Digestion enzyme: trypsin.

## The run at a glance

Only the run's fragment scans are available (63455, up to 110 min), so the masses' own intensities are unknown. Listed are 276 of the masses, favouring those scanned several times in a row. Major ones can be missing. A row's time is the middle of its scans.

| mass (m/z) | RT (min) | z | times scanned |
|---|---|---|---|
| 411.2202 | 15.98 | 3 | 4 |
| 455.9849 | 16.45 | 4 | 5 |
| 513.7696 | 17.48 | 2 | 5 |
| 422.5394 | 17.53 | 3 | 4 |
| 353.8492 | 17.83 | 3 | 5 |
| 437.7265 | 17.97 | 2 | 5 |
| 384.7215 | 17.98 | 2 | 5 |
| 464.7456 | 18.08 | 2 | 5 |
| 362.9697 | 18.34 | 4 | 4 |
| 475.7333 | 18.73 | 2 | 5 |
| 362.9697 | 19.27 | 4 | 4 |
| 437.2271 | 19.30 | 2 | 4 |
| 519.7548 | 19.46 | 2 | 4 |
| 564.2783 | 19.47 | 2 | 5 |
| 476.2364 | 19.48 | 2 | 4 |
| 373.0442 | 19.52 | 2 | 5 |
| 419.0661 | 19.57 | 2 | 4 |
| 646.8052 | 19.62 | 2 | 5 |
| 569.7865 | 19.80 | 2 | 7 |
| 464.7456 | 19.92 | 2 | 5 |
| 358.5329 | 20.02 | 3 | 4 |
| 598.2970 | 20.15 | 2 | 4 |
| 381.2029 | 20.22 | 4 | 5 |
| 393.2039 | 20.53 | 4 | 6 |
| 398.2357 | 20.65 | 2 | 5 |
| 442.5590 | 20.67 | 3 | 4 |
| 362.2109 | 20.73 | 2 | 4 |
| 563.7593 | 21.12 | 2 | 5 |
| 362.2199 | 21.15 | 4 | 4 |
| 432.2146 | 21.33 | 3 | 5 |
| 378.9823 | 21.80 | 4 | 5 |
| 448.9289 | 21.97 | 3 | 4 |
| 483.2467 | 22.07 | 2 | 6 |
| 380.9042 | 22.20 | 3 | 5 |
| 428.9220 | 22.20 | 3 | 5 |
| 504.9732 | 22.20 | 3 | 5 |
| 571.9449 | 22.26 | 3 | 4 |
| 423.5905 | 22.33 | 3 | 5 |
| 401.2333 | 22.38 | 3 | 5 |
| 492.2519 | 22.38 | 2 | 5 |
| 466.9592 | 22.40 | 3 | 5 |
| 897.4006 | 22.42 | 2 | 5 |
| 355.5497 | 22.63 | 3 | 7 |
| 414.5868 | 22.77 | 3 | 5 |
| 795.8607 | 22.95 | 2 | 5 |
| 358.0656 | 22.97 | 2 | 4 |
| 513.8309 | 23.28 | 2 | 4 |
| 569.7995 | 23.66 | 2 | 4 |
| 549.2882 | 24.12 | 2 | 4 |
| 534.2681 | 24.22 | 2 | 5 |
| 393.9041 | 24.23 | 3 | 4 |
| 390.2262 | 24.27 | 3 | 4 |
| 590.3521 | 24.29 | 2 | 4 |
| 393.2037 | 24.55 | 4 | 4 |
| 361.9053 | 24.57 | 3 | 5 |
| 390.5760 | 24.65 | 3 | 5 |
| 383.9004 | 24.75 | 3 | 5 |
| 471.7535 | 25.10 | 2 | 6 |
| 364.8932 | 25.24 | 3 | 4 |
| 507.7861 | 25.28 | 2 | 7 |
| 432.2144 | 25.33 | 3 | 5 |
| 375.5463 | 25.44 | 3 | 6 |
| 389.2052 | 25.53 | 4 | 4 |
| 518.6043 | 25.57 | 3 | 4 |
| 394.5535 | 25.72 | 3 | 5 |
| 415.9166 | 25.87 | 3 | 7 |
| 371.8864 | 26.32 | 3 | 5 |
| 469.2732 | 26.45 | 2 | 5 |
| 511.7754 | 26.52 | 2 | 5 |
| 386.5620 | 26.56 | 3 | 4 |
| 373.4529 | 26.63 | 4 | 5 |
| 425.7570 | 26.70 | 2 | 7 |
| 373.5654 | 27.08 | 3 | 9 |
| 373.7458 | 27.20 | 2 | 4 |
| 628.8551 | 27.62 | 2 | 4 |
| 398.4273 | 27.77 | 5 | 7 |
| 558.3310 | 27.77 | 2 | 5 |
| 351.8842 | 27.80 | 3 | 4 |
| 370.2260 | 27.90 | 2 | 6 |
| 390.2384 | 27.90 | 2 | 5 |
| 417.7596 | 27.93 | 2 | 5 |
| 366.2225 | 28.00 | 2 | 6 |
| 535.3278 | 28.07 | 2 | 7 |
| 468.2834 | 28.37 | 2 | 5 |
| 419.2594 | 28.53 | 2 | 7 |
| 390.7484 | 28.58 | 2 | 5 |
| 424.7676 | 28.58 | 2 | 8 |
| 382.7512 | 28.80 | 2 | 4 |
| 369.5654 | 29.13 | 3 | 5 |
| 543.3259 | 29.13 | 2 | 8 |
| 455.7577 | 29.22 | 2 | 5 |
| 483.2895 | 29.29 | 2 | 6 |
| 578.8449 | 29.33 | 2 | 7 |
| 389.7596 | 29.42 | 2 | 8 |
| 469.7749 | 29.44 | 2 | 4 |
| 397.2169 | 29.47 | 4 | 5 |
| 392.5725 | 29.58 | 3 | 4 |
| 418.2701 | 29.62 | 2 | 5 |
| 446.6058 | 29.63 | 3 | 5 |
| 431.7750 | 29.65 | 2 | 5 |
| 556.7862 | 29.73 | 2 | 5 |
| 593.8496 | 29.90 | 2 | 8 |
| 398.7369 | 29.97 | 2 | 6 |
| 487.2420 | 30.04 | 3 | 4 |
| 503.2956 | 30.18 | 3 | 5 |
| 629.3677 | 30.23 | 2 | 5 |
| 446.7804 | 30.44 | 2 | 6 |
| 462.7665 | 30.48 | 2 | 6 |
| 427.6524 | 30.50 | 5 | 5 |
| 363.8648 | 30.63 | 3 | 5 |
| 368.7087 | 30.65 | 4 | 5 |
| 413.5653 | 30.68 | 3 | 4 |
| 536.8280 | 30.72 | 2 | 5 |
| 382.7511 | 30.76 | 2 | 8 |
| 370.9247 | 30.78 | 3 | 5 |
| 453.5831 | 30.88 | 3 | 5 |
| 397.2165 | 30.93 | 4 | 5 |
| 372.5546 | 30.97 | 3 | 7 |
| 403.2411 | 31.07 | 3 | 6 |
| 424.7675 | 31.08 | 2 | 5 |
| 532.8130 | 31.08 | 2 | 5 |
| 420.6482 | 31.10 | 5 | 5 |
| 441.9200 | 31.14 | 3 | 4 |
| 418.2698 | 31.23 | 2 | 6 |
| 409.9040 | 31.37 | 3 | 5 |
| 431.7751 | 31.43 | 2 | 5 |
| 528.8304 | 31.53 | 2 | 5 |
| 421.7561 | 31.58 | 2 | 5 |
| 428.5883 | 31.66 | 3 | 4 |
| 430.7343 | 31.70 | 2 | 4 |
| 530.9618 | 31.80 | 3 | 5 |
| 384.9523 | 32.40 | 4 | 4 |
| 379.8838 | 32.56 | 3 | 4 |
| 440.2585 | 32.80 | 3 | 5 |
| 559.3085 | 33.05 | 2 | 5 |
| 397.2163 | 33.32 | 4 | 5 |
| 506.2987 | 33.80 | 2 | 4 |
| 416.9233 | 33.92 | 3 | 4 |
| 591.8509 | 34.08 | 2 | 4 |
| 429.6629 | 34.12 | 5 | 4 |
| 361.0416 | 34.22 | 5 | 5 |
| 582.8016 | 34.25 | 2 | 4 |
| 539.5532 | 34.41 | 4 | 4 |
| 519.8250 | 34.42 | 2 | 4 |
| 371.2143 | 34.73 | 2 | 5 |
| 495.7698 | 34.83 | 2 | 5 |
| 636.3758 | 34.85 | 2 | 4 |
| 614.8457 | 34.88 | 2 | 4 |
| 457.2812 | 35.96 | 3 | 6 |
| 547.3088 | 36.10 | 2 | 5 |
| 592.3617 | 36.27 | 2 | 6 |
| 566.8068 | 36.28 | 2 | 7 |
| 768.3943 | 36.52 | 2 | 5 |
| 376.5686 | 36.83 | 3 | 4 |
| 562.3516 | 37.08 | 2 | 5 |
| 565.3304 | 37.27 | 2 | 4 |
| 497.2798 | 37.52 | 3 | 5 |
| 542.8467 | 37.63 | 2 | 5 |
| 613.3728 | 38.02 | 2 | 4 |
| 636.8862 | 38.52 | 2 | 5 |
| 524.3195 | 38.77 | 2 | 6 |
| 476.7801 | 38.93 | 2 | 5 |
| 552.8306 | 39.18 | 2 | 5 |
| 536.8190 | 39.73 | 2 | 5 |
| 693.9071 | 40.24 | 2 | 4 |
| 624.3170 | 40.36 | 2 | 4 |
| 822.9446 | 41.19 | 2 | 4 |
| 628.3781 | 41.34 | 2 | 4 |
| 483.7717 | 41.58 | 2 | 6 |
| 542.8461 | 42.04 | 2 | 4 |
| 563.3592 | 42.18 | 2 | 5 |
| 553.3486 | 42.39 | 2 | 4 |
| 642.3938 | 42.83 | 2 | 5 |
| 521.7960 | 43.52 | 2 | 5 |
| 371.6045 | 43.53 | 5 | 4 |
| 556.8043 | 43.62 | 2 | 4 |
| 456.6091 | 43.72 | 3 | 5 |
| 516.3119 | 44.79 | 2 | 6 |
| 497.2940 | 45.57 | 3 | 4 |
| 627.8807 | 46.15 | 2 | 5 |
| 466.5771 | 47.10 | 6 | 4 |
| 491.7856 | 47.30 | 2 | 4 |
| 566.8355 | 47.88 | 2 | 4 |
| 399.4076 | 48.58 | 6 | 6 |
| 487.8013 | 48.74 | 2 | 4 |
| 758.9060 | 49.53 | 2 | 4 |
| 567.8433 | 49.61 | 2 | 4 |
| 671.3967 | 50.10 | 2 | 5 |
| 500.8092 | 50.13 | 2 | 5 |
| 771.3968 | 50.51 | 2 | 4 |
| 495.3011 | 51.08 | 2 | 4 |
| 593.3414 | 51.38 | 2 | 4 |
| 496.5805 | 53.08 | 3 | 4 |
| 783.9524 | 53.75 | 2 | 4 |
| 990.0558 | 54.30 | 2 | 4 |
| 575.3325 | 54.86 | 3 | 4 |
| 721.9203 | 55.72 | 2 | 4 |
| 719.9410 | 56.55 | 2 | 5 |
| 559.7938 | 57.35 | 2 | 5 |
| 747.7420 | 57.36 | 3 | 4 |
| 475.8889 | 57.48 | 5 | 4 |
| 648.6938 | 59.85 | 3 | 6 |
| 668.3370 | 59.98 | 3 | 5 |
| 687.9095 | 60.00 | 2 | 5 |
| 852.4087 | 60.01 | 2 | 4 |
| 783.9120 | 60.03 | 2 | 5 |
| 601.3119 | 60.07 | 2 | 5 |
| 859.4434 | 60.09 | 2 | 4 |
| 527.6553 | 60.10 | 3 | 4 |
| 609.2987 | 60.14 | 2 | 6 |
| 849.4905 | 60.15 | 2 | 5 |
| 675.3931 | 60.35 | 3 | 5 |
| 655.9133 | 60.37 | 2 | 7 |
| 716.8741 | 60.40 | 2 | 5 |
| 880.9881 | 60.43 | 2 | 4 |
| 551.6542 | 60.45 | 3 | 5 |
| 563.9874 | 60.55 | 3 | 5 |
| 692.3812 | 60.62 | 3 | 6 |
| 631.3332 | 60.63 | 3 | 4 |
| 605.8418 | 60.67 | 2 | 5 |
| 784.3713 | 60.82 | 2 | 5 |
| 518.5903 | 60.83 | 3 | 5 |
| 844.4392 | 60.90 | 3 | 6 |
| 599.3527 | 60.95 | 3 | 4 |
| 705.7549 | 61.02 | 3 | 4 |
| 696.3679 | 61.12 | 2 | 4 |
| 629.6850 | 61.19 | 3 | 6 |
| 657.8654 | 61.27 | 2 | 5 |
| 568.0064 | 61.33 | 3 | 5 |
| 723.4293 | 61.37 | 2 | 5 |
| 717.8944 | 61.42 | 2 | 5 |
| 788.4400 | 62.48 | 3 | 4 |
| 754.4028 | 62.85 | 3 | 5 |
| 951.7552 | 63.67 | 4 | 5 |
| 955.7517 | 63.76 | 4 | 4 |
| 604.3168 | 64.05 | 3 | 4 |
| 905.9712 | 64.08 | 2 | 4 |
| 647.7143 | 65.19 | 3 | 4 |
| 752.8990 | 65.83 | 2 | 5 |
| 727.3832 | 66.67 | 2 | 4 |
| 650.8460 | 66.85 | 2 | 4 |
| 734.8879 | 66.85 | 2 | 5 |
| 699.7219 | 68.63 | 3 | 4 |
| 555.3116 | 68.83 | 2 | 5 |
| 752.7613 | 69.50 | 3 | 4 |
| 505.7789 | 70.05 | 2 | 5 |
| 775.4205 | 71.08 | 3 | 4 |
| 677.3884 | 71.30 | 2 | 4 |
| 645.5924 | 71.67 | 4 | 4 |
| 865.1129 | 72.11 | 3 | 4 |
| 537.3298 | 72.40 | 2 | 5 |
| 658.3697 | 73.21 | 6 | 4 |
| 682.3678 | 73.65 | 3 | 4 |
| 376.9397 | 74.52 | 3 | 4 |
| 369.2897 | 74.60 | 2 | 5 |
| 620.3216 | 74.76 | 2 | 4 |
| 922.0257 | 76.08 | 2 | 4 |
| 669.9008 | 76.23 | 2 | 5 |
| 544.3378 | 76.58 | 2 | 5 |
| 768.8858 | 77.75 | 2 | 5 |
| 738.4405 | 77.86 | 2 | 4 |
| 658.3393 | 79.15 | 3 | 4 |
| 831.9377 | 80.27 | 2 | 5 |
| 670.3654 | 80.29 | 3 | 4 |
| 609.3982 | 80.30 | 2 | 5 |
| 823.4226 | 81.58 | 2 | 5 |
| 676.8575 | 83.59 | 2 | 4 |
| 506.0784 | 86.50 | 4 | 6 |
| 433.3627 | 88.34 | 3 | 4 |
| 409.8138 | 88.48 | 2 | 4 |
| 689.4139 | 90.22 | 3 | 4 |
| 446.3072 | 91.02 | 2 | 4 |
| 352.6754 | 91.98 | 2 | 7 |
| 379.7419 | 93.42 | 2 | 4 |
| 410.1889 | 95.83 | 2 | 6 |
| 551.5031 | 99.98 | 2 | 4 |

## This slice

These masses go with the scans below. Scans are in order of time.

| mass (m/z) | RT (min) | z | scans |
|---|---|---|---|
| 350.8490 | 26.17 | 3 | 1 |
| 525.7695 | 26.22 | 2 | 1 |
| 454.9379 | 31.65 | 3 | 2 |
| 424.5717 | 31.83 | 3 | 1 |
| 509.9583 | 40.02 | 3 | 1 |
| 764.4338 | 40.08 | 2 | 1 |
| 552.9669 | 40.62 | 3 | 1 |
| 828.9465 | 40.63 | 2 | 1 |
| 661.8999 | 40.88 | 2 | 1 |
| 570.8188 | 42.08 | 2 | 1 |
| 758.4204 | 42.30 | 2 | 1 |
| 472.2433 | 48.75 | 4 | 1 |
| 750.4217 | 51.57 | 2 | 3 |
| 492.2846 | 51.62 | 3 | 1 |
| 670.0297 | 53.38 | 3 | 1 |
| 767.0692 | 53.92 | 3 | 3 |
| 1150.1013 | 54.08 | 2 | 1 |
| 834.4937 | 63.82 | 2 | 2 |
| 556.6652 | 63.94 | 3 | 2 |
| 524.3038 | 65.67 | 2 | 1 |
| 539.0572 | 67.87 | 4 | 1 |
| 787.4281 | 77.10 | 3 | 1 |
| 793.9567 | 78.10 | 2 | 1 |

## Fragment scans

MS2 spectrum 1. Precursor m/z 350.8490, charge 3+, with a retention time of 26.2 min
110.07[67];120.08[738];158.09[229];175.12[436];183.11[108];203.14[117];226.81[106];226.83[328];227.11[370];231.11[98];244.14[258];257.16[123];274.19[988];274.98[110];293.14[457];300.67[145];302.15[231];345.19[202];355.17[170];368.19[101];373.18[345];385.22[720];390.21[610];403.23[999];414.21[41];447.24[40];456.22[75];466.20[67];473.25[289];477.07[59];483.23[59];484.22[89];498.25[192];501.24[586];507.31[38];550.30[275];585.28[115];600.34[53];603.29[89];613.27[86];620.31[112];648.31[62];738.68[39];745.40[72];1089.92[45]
Match: SREQFEVR, 99%
Fragment assignments: 175.12 -> y1 | 274.19 -> y2 | 403.23 -> y3 | 550.30 -> y4 | 244.14 -> b2 | 373.18 -> b3 | 501.24 -> b4 | 648.31 -> b5 | 158.09 -> y1-NH3 | 257.16 -> y2-NH3 | 385.22 -> y3-H2O | 473.25 -> y7-H2O^2+ | 227.11 -> b2-NH3 | 355.17 -> b3-H2O | 483.23 -> b4-H2O | 484.22 -> b4-NH3 | 345.19 -> a3 | 620.31 -> a5 | 414.21 -> REQ internal | 120.08 -> imm F

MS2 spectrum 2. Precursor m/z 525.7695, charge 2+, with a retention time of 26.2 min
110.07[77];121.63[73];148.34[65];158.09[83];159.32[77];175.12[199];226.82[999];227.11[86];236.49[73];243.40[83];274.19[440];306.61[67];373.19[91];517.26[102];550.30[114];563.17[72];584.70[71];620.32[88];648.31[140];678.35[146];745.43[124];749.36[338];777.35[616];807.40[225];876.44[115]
The same neutral mass as scan 1, in a different charge state and at about the same time. The peaks in common include that scan's b3, b5, y1, y2 and y4.
Match: SREQFEVR, 99%
Fragment assignments: 175.12 -> y1 | 274.19 -> y2 | 550.30 -> y4 | 678.35 -> y5 | 807.40 -> y6 | 373.19 -> b3 | 648.31 -> b5 | 777.35 -> b6 | 158.09 -> y1-NH3 | 227.11 -> b2-NH3 | 620.32 -> a5 | 749.36 -> a6 | 517.26 -> p-NH3^2+

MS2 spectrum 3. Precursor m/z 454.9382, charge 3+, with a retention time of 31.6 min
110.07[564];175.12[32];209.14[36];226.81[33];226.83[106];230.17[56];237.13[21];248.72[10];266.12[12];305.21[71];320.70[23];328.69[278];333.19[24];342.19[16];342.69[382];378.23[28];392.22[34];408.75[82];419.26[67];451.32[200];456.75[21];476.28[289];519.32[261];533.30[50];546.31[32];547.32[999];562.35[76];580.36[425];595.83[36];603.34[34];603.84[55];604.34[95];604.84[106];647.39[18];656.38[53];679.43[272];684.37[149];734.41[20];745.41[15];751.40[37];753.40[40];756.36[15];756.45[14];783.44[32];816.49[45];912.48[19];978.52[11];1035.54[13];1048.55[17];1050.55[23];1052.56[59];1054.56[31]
Match: [TMTpro]-NGAHVEK[TMTpro], 99%
Fragment assignments: 451.32 -> y1 | 580.36 -> y2 | 679.43 -> y3 | 816.49 -> y4 | 408.75 -> y4^2+ | 419.26 -> b1 | 476.28 -> b2 | 547.32 -> b3 | 684.37 -> b4 | 342.69 -> b4^2+ | 783.44 -> b5 | 392.22 -> b5^2+ | 912.48 -> b6 | 456.75 -> b6^2+ | 562.35 -> y2-H2O | 519.32 -> a3 | 656.38 -> a4 | 209.14 -> HV-CO internal | 237.13 -> HV internal | 266.12 -> GAH internal | 110.07 -> imm H | 305.21 -> tag ion

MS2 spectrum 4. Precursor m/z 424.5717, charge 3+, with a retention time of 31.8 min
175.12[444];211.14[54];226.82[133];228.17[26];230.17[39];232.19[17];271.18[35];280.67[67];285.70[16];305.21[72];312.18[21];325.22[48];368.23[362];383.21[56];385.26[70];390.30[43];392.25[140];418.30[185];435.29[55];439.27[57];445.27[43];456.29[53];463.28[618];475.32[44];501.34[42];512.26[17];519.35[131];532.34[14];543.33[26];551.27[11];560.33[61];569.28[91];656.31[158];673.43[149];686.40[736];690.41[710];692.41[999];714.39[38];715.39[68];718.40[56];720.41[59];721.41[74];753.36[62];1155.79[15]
Match: [TMTpro]-LTPSGEAHR, 99%
Fragment assignments: 175.12 -> y1 | 312.18 -> y2 | 383.21 -> y3 | 512.26 -> y4 | 569.28 -> y5 | 656.31 -> y6 | 753.36 -> y7 | 418.30 -> b1 | 519.35 -> b2 | 551.27 -> y5-H2O | 501.34 -> b2-H2O | 390.30 -> a1 | 305.21 -> tag ion

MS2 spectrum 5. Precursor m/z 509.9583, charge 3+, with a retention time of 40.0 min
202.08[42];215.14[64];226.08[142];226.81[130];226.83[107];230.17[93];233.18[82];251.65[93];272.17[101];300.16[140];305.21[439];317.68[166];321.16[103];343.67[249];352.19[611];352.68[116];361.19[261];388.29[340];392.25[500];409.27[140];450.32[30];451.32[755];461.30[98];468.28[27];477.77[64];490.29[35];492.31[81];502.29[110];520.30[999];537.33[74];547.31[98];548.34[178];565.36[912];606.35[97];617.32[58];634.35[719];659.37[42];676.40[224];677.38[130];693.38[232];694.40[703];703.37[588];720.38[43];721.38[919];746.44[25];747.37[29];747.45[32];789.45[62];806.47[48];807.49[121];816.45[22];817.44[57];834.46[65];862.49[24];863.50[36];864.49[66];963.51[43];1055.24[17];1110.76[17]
Match: [TMTpro]-SQNSLENK[TMTpro], 99%
Fragment assignments: 451.32 -> y1 | 565.36 -> y2 | 694.40 -> y3 | 807.49 -> y4 | 392.25 -> b1 | 520.30 -> b2 | 634.35 -> b3 | 721.38 -> b4 | 834.46 -> b5 | 963.51 -> b6 | 548.34 -> y2-NH3 | 676.40 -> y3-H2O | 677.38 -> y3-NH3 | 502.29 -> b2-H2O | 617.32 -> b3-NH3 | 703.37 -> b4-H2O | 816.45 -> b5-H2O | 817.44 -> b5-NH3 | 492.31 -> a2 | 606.35 -> a3 | 693.38 -> a4 | 806.47 -> a5 | 202.08 -> NS internal | 305.21 -> tag ion

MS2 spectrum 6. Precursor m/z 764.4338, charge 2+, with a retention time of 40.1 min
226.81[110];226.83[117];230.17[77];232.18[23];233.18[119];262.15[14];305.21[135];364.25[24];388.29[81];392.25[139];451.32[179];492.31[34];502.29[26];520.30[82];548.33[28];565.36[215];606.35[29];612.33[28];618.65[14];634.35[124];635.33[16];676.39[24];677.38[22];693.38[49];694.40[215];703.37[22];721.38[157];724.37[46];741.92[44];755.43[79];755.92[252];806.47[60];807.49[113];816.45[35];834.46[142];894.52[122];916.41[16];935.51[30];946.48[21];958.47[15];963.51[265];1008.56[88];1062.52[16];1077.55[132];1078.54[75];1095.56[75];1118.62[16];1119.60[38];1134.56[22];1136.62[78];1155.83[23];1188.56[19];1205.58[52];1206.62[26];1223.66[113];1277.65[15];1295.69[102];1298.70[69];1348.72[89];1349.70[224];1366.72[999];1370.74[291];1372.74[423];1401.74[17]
The same neutral mass as scan 5, at another charge and at about the same time. Shared peaks include that scan's b3, b4, b5, b6, y1, y2, y3 and y4.
Match: [TMTpro]-SQNSLENK[TMTpro], 99%
Fragment assignments: 451.32 -> y1 | 565.36 -> y2 | 694.40 -> y3 | 807.49 -> y4 | 894.52 -> y5 | 1008.56 -> y6 | 1136.62 -> y7 | 392.25 -> b1 | 520.30 -> b2 | 634.35 -> b3 | 721.38 -> b4 | 834.46 -> b5 | 963.51 -> b6 | 1077.55 -> b7 | 548.33 -> y2-NH3 | 676.39 -> y3-H2O | 677.38 -> y3-NH3 | 1119.60 -> y7-NH3 | 502.29 -> b2-H2O | 703.37 -> b4-H2O | 816.45 -> b5-H2O | 946.48 -> b6-NH3 | 364.25 -> a1 | 492.31 -> a2 | 606.35 -> a3 | 693.38 -> a4 | 806.47 -> a5 | 935.51 -> a6 | 755.43 -> p-H2O^2+ | 755.92 -> p-NH3^2+ | 305.21 -> tag ion

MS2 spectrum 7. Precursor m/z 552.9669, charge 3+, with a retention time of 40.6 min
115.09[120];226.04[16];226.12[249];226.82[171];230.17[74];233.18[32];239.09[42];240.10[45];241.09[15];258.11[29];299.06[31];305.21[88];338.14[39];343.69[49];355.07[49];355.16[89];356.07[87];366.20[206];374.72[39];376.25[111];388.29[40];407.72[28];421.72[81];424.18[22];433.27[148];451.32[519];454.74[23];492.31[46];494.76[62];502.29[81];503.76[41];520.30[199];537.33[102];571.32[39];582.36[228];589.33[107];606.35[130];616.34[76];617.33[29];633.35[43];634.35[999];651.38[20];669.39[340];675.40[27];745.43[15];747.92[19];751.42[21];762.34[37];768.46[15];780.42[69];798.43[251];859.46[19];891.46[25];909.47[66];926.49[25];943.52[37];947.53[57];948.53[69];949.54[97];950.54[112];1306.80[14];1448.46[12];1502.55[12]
Match: [TMTpro]-AGSNPQESMK[TMTpro], 99%
Fragment assignments: 451.32 -> y1 | 582.36 -> y2 | 669.39 -> y3 | 798.43 -> y4 | 926.49 -> y5 | 376.25 -> b1 | 433.27 -> b2 | 520.30 -> b3 | 634.35 -> b4 | 859.46 -> b6 | 651.38 -> y3-H2O | 780.42 -> y4-H2O | 909.47 -> y5-NH3 | 454.74 -> y5-H2O^2+ | 503.76 -> y6-NH3^2+ | 502.29 -> b3-H2O | 616.34 -> b4-H2O | 492.31 -> a3 | 606.35 -> a4 | 226.12 -> PQ internal | 240.10 -> QE-H2O internal | 258.11 -> QE internal | 355.16 -> PQE internal | 305.21 -> tag ion

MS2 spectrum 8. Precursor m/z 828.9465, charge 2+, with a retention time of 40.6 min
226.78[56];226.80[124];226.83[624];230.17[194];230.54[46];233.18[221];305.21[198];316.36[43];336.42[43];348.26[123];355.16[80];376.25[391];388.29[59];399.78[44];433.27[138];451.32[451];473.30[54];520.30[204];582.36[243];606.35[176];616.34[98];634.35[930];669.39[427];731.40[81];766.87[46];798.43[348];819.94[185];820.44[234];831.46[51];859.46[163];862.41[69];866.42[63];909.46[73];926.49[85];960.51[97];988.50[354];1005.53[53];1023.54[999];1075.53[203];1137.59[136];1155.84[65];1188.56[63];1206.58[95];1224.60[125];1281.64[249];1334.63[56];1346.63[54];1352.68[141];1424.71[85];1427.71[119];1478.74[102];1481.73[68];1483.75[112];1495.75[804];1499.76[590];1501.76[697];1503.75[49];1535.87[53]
The same neutral mass as scan 7, at another charge and at about the same time. Recurring here: that scan's b3, b4, b6, y1, y2, y3, y4 and y5.
Match: [TMTpro]-AGSNPQESMK[TMTpro], 99%
Fragment assignments: 451.32 -> y1 | 582.36 -> y2 | 669.39 -> y3 | 798.43 -> y4 | 926.49 -> y5 | 1023.54 -> y6 | 1137.59 -> y7 | 1281.64 -> y9 | 376.25 -> b1 | 433.27 -> b2 | 520.30 -> b3 | 634.35 -> b4 | 731.40 -> b5 | 859.46 -> b6 | 988.50 -> b7 | 1075.53 -> b8 | 1206.58 -> b9 | 909.46 -> y5-NH3 | 1005.53 -> y6-H2O | 616.34 -> b4-H2O | 1188.56 -> b9-H2O | 348.26 -> a1 | 606.35 -> a4 | 831.46 -> a6 | 960.51 -> a7 | 819.94 -> p-H2O^2+ | 820.44 -> p-NH3^2+ | 355.16 -> PQE internal | 305.21 -> tag ion

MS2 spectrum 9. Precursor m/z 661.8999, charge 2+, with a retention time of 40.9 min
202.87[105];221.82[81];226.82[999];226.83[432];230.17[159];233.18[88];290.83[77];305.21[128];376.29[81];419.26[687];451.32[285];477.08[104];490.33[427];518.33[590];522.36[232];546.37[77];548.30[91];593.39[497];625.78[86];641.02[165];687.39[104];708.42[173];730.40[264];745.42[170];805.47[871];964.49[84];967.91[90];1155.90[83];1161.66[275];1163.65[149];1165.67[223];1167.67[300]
Match: [TMTpro]-NVPN[Deamidated]AAK[TMTpro], 99%
Fragment assignments: 451.32 -> y1 | 522.36 -> y2 | 593.39 -> y3 | 708.42 -> y4 | 805.47 -> y5 | 419.26 -> b1 | 518.33 -> b2 | 730.40 -> b4 | 490.33 -> a2 | 305.21 -> tag ion

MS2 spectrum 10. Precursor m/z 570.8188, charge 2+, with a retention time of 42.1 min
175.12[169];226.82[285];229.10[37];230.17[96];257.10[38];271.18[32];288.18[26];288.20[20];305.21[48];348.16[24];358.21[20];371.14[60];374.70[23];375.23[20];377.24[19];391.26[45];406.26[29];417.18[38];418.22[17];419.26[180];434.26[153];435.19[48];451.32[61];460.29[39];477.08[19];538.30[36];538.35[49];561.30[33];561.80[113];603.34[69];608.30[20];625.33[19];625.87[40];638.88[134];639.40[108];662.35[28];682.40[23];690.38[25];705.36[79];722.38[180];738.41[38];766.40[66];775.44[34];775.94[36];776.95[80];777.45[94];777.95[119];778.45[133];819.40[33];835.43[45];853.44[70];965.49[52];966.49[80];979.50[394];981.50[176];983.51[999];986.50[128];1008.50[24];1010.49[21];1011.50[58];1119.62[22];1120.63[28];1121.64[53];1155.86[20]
Match: [TMTpro]-NPSYSLR, 99%
Fragment assignments: 175.12 -> y1 | 288.20 -> y2 | 375.23 -> y3 | 538.30 -> y4 | 625.33 -> y5 | 722.38 -> y6 | 419.26 -> b1 | 603.34 -> b3 | 766.40 -> b4 | 853.44 -> b5 | 271.18 -> y2-NH3 | 358.21 -> y3-NH3 | 608.30 -> y5-NH3 | 705.36 -> y6-NH3 | 835.43 -> b5-H2O | 391.26 -> a1 | 738.41 -> a4 | 348.16 -> PSY internal | 435.19 -> PSYS internal | 305.21 -> tag ion

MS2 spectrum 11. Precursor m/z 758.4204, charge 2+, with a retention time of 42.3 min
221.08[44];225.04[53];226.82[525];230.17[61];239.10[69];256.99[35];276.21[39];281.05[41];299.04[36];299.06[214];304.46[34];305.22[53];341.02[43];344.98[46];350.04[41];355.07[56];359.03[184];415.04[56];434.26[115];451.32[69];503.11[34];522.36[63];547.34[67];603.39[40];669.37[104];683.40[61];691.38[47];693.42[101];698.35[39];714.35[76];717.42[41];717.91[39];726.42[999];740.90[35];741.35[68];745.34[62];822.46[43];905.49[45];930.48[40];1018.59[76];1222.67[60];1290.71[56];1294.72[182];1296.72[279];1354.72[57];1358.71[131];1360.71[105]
Match: [TMTpro]-ELM[Oxidation]EGNAK[TMTpro], 90%
Fragment assignments: 451.32 -> y1 | 522.36 -> y2 | 693.42 -> y4 | 822.46 -> y5 | 434.26 -> b1 | 547.34 -> b2 | 1018.59 -> y7-CH4SO | 930.48 -> b6-CH4SO | 726.42 -> p-CH4SO^2+ | 305.22 -> tag ion

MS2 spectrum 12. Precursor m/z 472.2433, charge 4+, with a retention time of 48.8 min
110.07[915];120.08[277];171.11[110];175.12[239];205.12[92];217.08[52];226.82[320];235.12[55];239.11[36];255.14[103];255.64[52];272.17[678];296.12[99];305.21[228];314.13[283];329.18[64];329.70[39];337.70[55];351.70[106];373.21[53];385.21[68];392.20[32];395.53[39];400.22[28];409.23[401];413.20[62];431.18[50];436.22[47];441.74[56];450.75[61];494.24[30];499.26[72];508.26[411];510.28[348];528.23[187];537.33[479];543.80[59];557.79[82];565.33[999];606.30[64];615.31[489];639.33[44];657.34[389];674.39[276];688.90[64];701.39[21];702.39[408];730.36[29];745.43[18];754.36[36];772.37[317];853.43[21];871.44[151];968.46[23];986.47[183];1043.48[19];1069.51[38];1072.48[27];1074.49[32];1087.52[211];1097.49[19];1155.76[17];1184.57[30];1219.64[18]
Match: [TMTpro]-PYHPTDVDFTHPR, 99%
Fragment assignments: 175.12 -> y1 | 272.17 -> y2 | 409.23 -> y3 | 205.12 -> y3^2+ | 510.28 -> y4 | 255.64 -> y4^2+ | 657.34 -> y5 | 329.18 -> y5^2+ | 772.37 -> y6 | 871.44 -> y7 | 436.22 -> y7^2+ | 986.47 -> y8 | 1087.52 -> y9 | 1184.57 -> y10 | 395.53 -> y10^3+ | 565.33 -> b2 | 702.39 -> b3 | 351.70 -> b3^2+ | 400.22 -> b4^2+ | 450.75 -> b5^2+ | 508.26 -> b6^2+ | 557.79 -> b7^2+ | 615.31 -> b8^2+ | 255.14 -> y2-NH3 | 392.20 -> y3-NH3 | 639.33 -> y5-H2O | 754.36 -> y6-H2O | 853.43 -> y7-H2O | 968.46 -> y8-H2O | 1069.51 -> y9-H2O | 441.74 -> b5-H2O^2+ | 499.26 -> b6-H2O^2+ | 606.30 -> b8-H2O^2+ | 730.36 -> b10-H2O^2+ | 537.33 -> a2 | 674.39 -> a3 | 217.08 -> TD internal | 235.12 -> HP internal | 239.11 -> TH internal | 296.12 -> PTD-H2O internal | 314.13 -> PTD internal | 413.20 -> PTDV internal | 431.18 -> TDVD internal | 528.23 -> PTDVD internal | 110.07 -> imm H | 120.08 -> imm F | 305.21 -> tag ion

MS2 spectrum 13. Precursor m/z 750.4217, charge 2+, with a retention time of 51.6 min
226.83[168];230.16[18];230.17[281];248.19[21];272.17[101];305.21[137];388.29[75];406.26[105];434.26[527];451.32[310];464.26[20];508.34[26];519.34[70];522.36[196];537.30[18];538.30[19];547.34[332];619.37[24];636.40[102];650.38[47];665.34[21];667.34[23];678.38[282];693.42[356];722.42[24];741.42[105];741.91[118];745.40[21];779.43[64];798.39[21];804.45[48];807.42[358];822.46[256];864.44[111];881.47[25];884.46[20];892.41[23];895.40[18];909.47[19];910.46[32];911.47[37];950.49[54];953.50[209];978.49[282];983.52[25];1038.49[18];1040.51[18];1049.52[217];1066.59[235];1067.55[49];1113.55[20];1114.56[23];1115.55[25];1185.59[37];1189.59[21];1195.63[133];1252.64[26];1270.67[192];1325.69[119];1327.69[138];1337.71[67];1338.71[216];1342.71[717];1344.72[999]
Against scan 11, the neutral mass is about 16.00 Da lighter. Shared peaks include scan 11's b1, b2, y1, y2, y4 and y5.
Match: [TMTpro]-ELMEGNAK[TMTpro], 99%
Fragment assignments: 451.32 -> y1 | 522.36 -> y2 | 636.40 -> y3 | 693.42 -> y4 | 822.46 -> y5 | 953.50 -> y6 | 1066.59 -> y7 | 434.26 -> b1 | 547.34 -> b2 | 678.38 -> b3 | 807.42 -> b4 | 864.44 -> b5 | 978.49 -> b6 | 1049.52 -> b7 | 619.37 -> y3-NH3 | 804.45 -> y5-H2O | 406.26 -> a1 | 519.34 -> a2 | 650.38 -> a3 | 779.43 -> a4 | 950.49 -> a6 | 741.42 -> p-H2O^2+ | 741.91 -> p-NH3^2+ | 305.21 -> tag ion

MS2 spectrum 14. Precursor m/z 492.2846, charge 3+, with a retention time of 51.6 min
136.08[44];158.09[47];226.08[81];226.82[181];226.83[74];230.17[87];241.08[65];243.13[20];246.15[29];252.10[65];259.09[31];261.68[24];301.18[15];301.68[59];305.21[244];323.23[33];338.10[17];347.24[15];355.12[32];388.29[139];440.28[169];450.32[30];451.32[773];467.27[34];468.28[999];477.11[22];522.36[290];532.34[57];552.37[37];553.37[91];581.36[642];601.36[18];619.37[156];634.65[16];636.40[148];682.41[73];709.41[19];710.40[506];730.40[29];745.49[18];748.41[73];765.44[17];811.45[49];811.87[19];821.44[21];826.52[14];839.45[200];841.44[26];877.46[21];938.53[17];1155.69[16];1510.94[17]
Match: [TMTpro]-YLEENAK[TMTpro], 99%
Fragment assignments: 451.32 -> y1 | 522.36 -> y2 | 261.68 -> y2^2+ | 636.40 -> y3 | 765.44 -> y4 | 468.28 -> b1 | 581.36 -> b2 | 710.40 -> b3 | 839.45 -> b4 | 619.37 -> y3-NH3 | 748.41 -> y4-NH3 | 877.46 -> y5-NH3 | 821.44 -> b4-H2O | 440.28 -> a1 | 553.37 -> a2 | 682.41 -> a3 | 811.45 -> a4 | 241.08 -> EE-H2O internal | 243.13 -> LE internal | 259.09 -> EE internal | 136.08 -> imm Y | 305.21 -> tag ion

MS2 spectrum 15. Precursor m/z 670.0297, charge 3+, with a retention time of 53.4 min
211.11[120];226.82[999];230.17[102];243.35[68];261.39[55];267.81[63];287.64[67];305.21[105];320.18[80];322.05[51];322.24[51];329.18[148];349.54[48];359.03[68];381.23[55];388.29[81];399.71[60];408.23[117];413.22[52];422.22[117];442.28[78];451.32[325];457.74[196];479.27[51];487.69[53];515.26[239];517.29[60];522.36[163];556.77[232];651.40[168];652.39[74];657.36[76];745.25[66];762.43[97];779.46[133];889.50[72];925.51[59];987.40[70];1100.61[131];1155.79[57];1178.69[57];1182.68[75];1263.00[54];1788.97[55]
Match: [TMTpro]-HTNWADTVQEAK[TMTpro], 99%
Fragment assignments: 451.32 -> y1 | 522.36 -> y2 | 651.40 -> y3 | 779.46 -> y4 | 442.28 -> b1 | 657.36 -> b3 | 329.18 -> b3^2+ | 422.22 -> b4^2+ | 457.74 -> b5^2+ | 515.26 -> b6^2+ | 762.43 -> y4-NH3 | 381.23 -> y4-H2O^2+ | 320.18 -> b3-H2O^2+ | 413.22 -> b4-H2O^2+ | 556.77 -> b7-H2O^2+ | 305.21 -> tag ion

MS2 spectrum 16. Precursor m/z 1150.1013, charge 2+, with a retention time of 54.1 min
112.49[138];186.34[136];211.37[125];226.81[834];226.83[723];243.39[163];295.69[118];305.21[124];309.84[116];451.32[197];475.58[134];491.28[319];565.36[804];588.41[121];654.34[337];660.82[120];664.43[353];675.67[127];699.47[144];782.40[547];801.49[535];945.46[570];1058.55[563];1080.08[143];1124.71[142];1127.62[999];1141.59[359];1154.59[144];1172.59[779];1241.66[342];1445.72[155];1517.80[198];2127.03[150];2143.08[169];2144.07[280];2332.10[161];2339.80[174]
Match: [TMTpro]-GEYQYLNPNDHVNK[TMTpro], 99%
Fragment assignments: 451.32 -> y1 | 565.36 -> y2 | 664.43 -> y3 | 801.49 -> y4 | 1127.62 -> y7 | 1241.66 -> y8 | 1517.80 -> y10 | 491.28 -> b2 | 654.34 -> b3 | 782.40 -> b4 | 945.46 -> b5 | 1058.55 -> b6 | 1172.59 -> b7 | 1154.59 -> b7-H2O | 1141.59 -> p-NH3^2+ | 305.21 -> tag ion

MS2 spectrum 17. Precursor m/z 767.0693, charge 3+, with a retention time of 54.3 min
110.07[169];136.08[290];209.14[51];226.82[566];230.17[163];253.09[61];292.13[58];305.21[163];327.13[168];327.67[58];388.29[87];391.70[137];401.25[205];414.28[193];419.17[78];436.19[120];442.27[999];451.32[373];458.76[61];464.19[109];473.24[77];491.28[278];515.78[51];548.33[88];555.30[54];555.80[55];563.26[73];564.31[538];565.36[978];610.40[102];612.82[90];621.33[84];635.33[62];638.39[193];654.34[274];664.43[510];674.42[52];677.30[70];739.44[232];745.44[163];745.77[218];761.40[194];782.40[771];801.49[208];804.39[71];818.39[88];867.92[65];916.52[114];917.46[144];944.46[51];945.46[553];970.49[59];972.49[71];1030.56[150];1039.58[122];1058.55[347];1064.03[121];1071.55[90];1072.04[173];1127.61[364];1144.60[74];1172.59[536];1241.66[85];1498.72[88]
The same neutral mass as scan 16, at another charge and at about the same time. The peaks in common include scan 16's b6, b7, y1, y2, y3, y4, y7 and y8.
Match: [TMTpro]-GEYQYLNPNDHVNK[TMTpro], 99%
Fragment assignments: 451.32 -> y1 | 565.36 -> y2 | 664.43 -> y3 | 801.49 -> y4 | 401.25 -> y4^2+ | 916.52 -> y5 | 458.76 -> y5^2+ | 1030.56 -> y6 | 515.78 -> y6^2+ | 1127.61 -> y7 | 564.31 -> y7^2+ | 1241.66 -> y8 | 621.33 -> y8^2+ | 491.28 -> b2 | 654.34 -> b3 | 782.40 -> b4 | 945.46 -> b5 | 1058.55 -> b6 | 1172.59 -> b7 | 1498.72 -> b10 | 818.39 -> b11^2+ | 867.92 -> b12^2+ | 548.33 -> y2-NH3 | 555.30 -> y7-H2O^2+ | 555.80 -> y7-NH3^2+ | 612.82 -> y8-NH3^2+ | 917.46 -> a5 | 761.40 -> p-NH3^3+ | 253.09 -> DH internal | 292.13 -> YQ internal | 327.13 -> PND internal | 464.19 -> PNDH internal | 563.26 -> PNDHV internal | 677.30 -> PNDHVN internal | 110.07 -> imm H | 136.08 -> imm Y | 305.21 -> tag ion

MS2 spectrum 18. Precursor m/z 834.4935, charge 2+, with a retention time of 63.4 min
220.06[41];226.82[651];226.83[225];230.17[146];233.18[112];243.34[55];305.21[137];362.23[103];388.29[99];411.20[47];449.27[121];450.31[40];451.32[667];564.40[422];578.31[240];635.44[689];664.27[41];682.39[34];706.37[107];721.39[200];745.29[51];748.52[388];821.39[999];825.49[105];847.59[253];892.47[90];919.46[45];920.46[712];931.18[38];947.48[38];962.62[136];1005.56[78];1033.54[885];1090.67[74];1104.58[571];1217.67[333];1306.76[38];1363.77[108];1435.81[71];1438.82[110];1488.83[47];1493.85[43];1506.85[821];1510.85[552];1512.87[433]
Match: [TMTpro]-GSEQDVIALK[TMTpro], 99%
Fragment assignments: 451.32 -> y1 | 564.40 -> y2 | 635.44 -> y3 | 748.52 -> y4 | 847.59 -> y5 | 962.62 -> y6 | 1090.67 -> y7 | 1306.76 -> y9 | 362.23 -> b1 | 449.27 -> b2 | 578.31 -> b3 | 706.37 -> b4 | 821.39 -> b5 | 920.46 -> b6 | 1033.54 -> b7 | 1104.58 -> b8 | 1217.67 -> b9 | 892.47 -> a6 | 1005.56 -> a7 | 825.49 -> p-H2O^2+ | 305.21 -> tag ion

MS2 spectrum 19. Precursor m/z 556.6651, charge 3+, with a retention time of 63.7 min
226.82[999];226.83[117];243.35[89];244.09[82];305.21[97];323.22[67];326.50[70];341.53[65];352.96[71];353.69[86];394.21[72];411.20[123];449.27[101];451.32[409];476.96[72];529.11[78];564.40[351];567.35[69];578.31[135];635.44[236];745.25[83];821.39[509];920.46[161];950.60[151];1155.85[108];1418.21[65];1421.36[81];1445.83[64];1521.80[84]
The same neutral mass as scan 18, at another charge and at about the same time. Shared peaks include scan 18's b2, b3, b5, b6, y1, y2 and y3.
Match: [TMTpro]-GSEQDVIALK[TMTpro], 99%
Fragment assignments: 451.32 -> y1 | 564.40 -> y2 | 635.44 -> y3 | 449.27 -> b2 | 578.31 -> b3 | 821.39 -> b5 | 920.46 -> b6 | 244.09 -> QD internal | 305.21 -> tag ion

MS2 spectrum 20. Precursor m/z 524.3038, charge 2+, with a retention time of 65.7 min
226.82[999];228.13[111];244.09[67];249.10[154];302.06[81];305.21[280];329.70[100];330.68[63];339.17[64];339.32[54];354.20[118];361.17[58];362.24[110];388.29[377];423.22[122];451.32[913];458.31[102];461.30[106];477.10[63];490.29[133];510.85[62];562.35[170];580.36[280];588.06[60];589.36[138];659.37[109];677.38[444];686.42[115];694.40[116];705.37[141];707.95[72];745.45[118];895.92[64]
Match: none found

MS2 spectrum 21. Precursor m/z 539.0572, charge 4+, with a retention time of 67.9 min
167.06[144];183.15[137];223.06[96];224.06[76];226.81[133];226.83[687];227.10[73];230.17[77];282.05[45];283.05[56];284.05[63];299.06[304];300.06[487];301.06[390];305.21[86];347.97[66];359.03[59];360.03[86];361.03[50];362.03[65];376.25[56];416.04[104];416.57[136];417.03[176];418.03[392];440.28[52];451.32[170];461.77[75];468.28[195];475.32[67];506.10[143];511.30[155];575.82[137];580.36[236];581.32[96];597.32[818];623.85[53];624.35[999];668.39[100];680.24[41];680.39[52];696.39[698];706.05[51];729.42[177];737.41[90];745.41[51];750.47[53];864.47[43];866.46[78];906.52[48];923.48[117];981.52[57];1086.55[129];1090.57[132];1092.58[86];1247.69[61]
Match: [TMTpro]-YEVPLPEVGEEK[TMTpro]R, 99%
Fragment assignments: 461.77 -> y5^2+ | 511.30 -> y6^2+ | 575.82 -> y7^2+ | 1247.69 -> y8 | 624.35 -> y8^2+ | 416.57 -> y8^3+ | 729.42 -> y10^2+ | 468.28 -> b1 | 597.32 -> b2 | 696.39 -> b3 | 906.52 -> b5 | 440.28 -> a1 | 668.39 -> a3 | 305.21 -> tag ion

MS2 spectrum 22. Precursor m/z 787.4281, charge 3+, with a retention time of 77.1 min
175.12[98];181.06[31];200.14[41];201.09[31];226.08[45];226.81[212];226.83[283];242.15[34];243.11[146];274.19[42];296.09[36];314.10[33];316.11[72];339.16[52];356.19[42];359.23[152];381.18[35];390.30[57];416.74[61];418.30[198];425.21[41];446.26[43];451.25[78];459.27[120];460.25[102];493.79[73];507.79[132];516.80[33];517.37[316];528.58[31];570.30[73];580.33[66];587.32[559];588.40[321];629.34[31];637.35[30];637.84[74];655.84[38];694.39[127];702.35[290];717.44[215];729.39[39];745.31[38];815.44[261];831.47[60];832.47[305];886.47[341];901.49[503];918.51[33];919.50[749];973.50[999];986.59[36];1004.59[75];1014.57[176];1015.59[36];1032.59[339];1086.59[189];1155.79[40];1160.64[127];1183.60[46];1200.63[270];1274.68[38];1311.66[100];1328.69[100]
Match: [TMTpro]-IVAEDSIQNLSALDQGQVR, 99%
Fragment assignments: 175.12 -> y1 | 274.19 -> y2 | 459.27 -> y4 | 587.32 -> y5 | 702.35 -> y6 | 815.44 -> y7 | 886.47 -> y8 | 973.50 -> y9 | 1086.59 -> y10 | 1200.63 -> y11 | 1328.69 -> y12 | 418.30 -> b1 | 517.37 -> b2 | 588.40 -> b3 | 717.44 -> b4 | 832.47 -> b5 | 919.50 -> b6 | 1032.59 -> b7 | 1160.64 -> b8 | 1274.68 -> b9 | 570.30 -> y5-NH3 | 1183.60 -> y11-NH3 | 1311.66 -> y12-NH3 | 655.84 -> y12-H2O^2+ | 901.49 -> b6-H2O | 1014.57 -> b7-H2O | 390.30 -> a1 | 1004.59 -> a7 | 201.09 -> AE internal | 242.15 -> IQ internal | 243.11 -> QN internal | 316.11 -> AED internal | 356.19 -> IQN internal

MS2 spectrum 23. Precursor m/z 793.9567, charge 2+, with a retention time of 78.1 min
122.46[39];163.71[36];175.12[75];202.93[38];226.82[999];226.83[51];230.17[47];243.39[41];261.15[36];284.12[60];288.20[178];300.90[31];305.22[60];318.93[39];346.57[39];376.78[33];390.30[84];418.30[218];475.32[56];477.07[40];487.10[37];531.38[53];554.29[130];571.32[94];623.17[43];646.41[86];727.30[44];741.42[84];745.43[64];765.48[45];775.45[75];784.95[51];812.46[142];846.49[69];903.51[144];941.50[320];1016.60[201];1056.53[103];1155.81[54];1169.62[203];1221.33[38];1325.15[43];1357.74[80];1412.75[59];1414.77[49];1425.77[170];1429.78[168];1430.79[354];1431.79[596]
Match: [TMTpro]-ILDEAGLPGELR, 99%
Fragment assignments: 175.12 -> y1 | 288.20 -> y2 | 571.32 -> y5 | 741.42 -> y7 | 812.46 -> y8 | 941.50 -> y9 | 1056.53 -> y10 | 1169.62 -> y11 | 418.30 -> b1 | 531.38 -> b2 | 646.41 -> b3 | 775.45 -> b4 | 846.49 -> b5 | 903.51 -> b6 | 1016.60 -> b7 | 554.29 -> y5-NH3 | 390.30 -> a1 | 784.95 -> p-H2O^2+ | 284.12 -> PGE internal | 305.22 -> tag ion

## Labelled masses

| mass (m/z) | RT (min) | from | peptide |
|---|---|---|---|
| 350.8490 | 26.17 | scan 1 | SREQFEVR |
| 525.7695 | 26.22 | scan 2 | SREQFEVR |
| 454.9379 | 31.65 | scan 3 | [TMTpro]-NGAHVEK[TMTpro] |
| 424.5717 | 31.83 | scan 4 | [TMTpro]-LTPSGEAHR |
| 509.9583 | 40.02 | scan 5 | [TMTpro]-SQNSLENK[TMTpro] |
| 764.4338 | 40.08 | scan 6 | [TMTpro]-SQNSLENK[TMTpro] |
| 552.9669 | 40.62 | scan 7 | [TMTpro]-AGSNPQESMK[TMTpro] |
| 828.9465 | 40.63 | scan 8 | [TMTpro]-AGSNPQESMK[TMTpro] |
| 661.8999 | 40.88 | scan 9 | [TMTpro]-NVPN[Deamidated]AAK[TMTpro] |
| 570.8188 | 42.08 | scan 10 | [TMTpro]-NPSYSLR |
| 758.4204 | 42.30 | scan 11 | [TMTpro]-ELM[Oxidation]EGNAK[TMTpro] |
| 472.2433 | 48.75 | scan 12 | [TMTpro]-PYHPTDVDFTHPR |
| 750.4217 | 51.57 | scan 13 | [TMTpro]-ELMEGNAK[TMTpro] |
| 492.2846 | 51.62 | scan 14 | [TMTpro]-YLEENAK[TMTpro] |
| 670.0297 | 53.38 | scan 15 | [TMTpro]-HTNWADTVQEAK[TMTpro] |
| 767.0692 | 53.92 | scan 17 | [TMTpro]-GEYQYLNPNDHVNK[TMTpro] |
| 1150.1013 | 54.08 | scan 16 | [TMTpro]-GEYQYLNPNDHVNK[TMTpro] |
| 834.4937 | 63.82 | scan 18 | [TMTpro]-GSEQDVIALK[TMTpro] |
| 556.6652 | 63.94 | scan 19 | [TMTpro]-GSEQDVIALK[TMTpro] |
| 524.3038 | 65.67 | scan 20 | unknown |
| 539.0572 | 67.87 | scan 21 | [TMTpro]-YEVPLPEVGEEK[TMTpro]R |
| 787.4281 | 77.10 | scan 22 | [TMTpro]-IVAEDSIQNLSALDQGQVR |
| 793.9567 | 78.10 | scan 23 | [TMTpro]-ILDEAGLPGELR |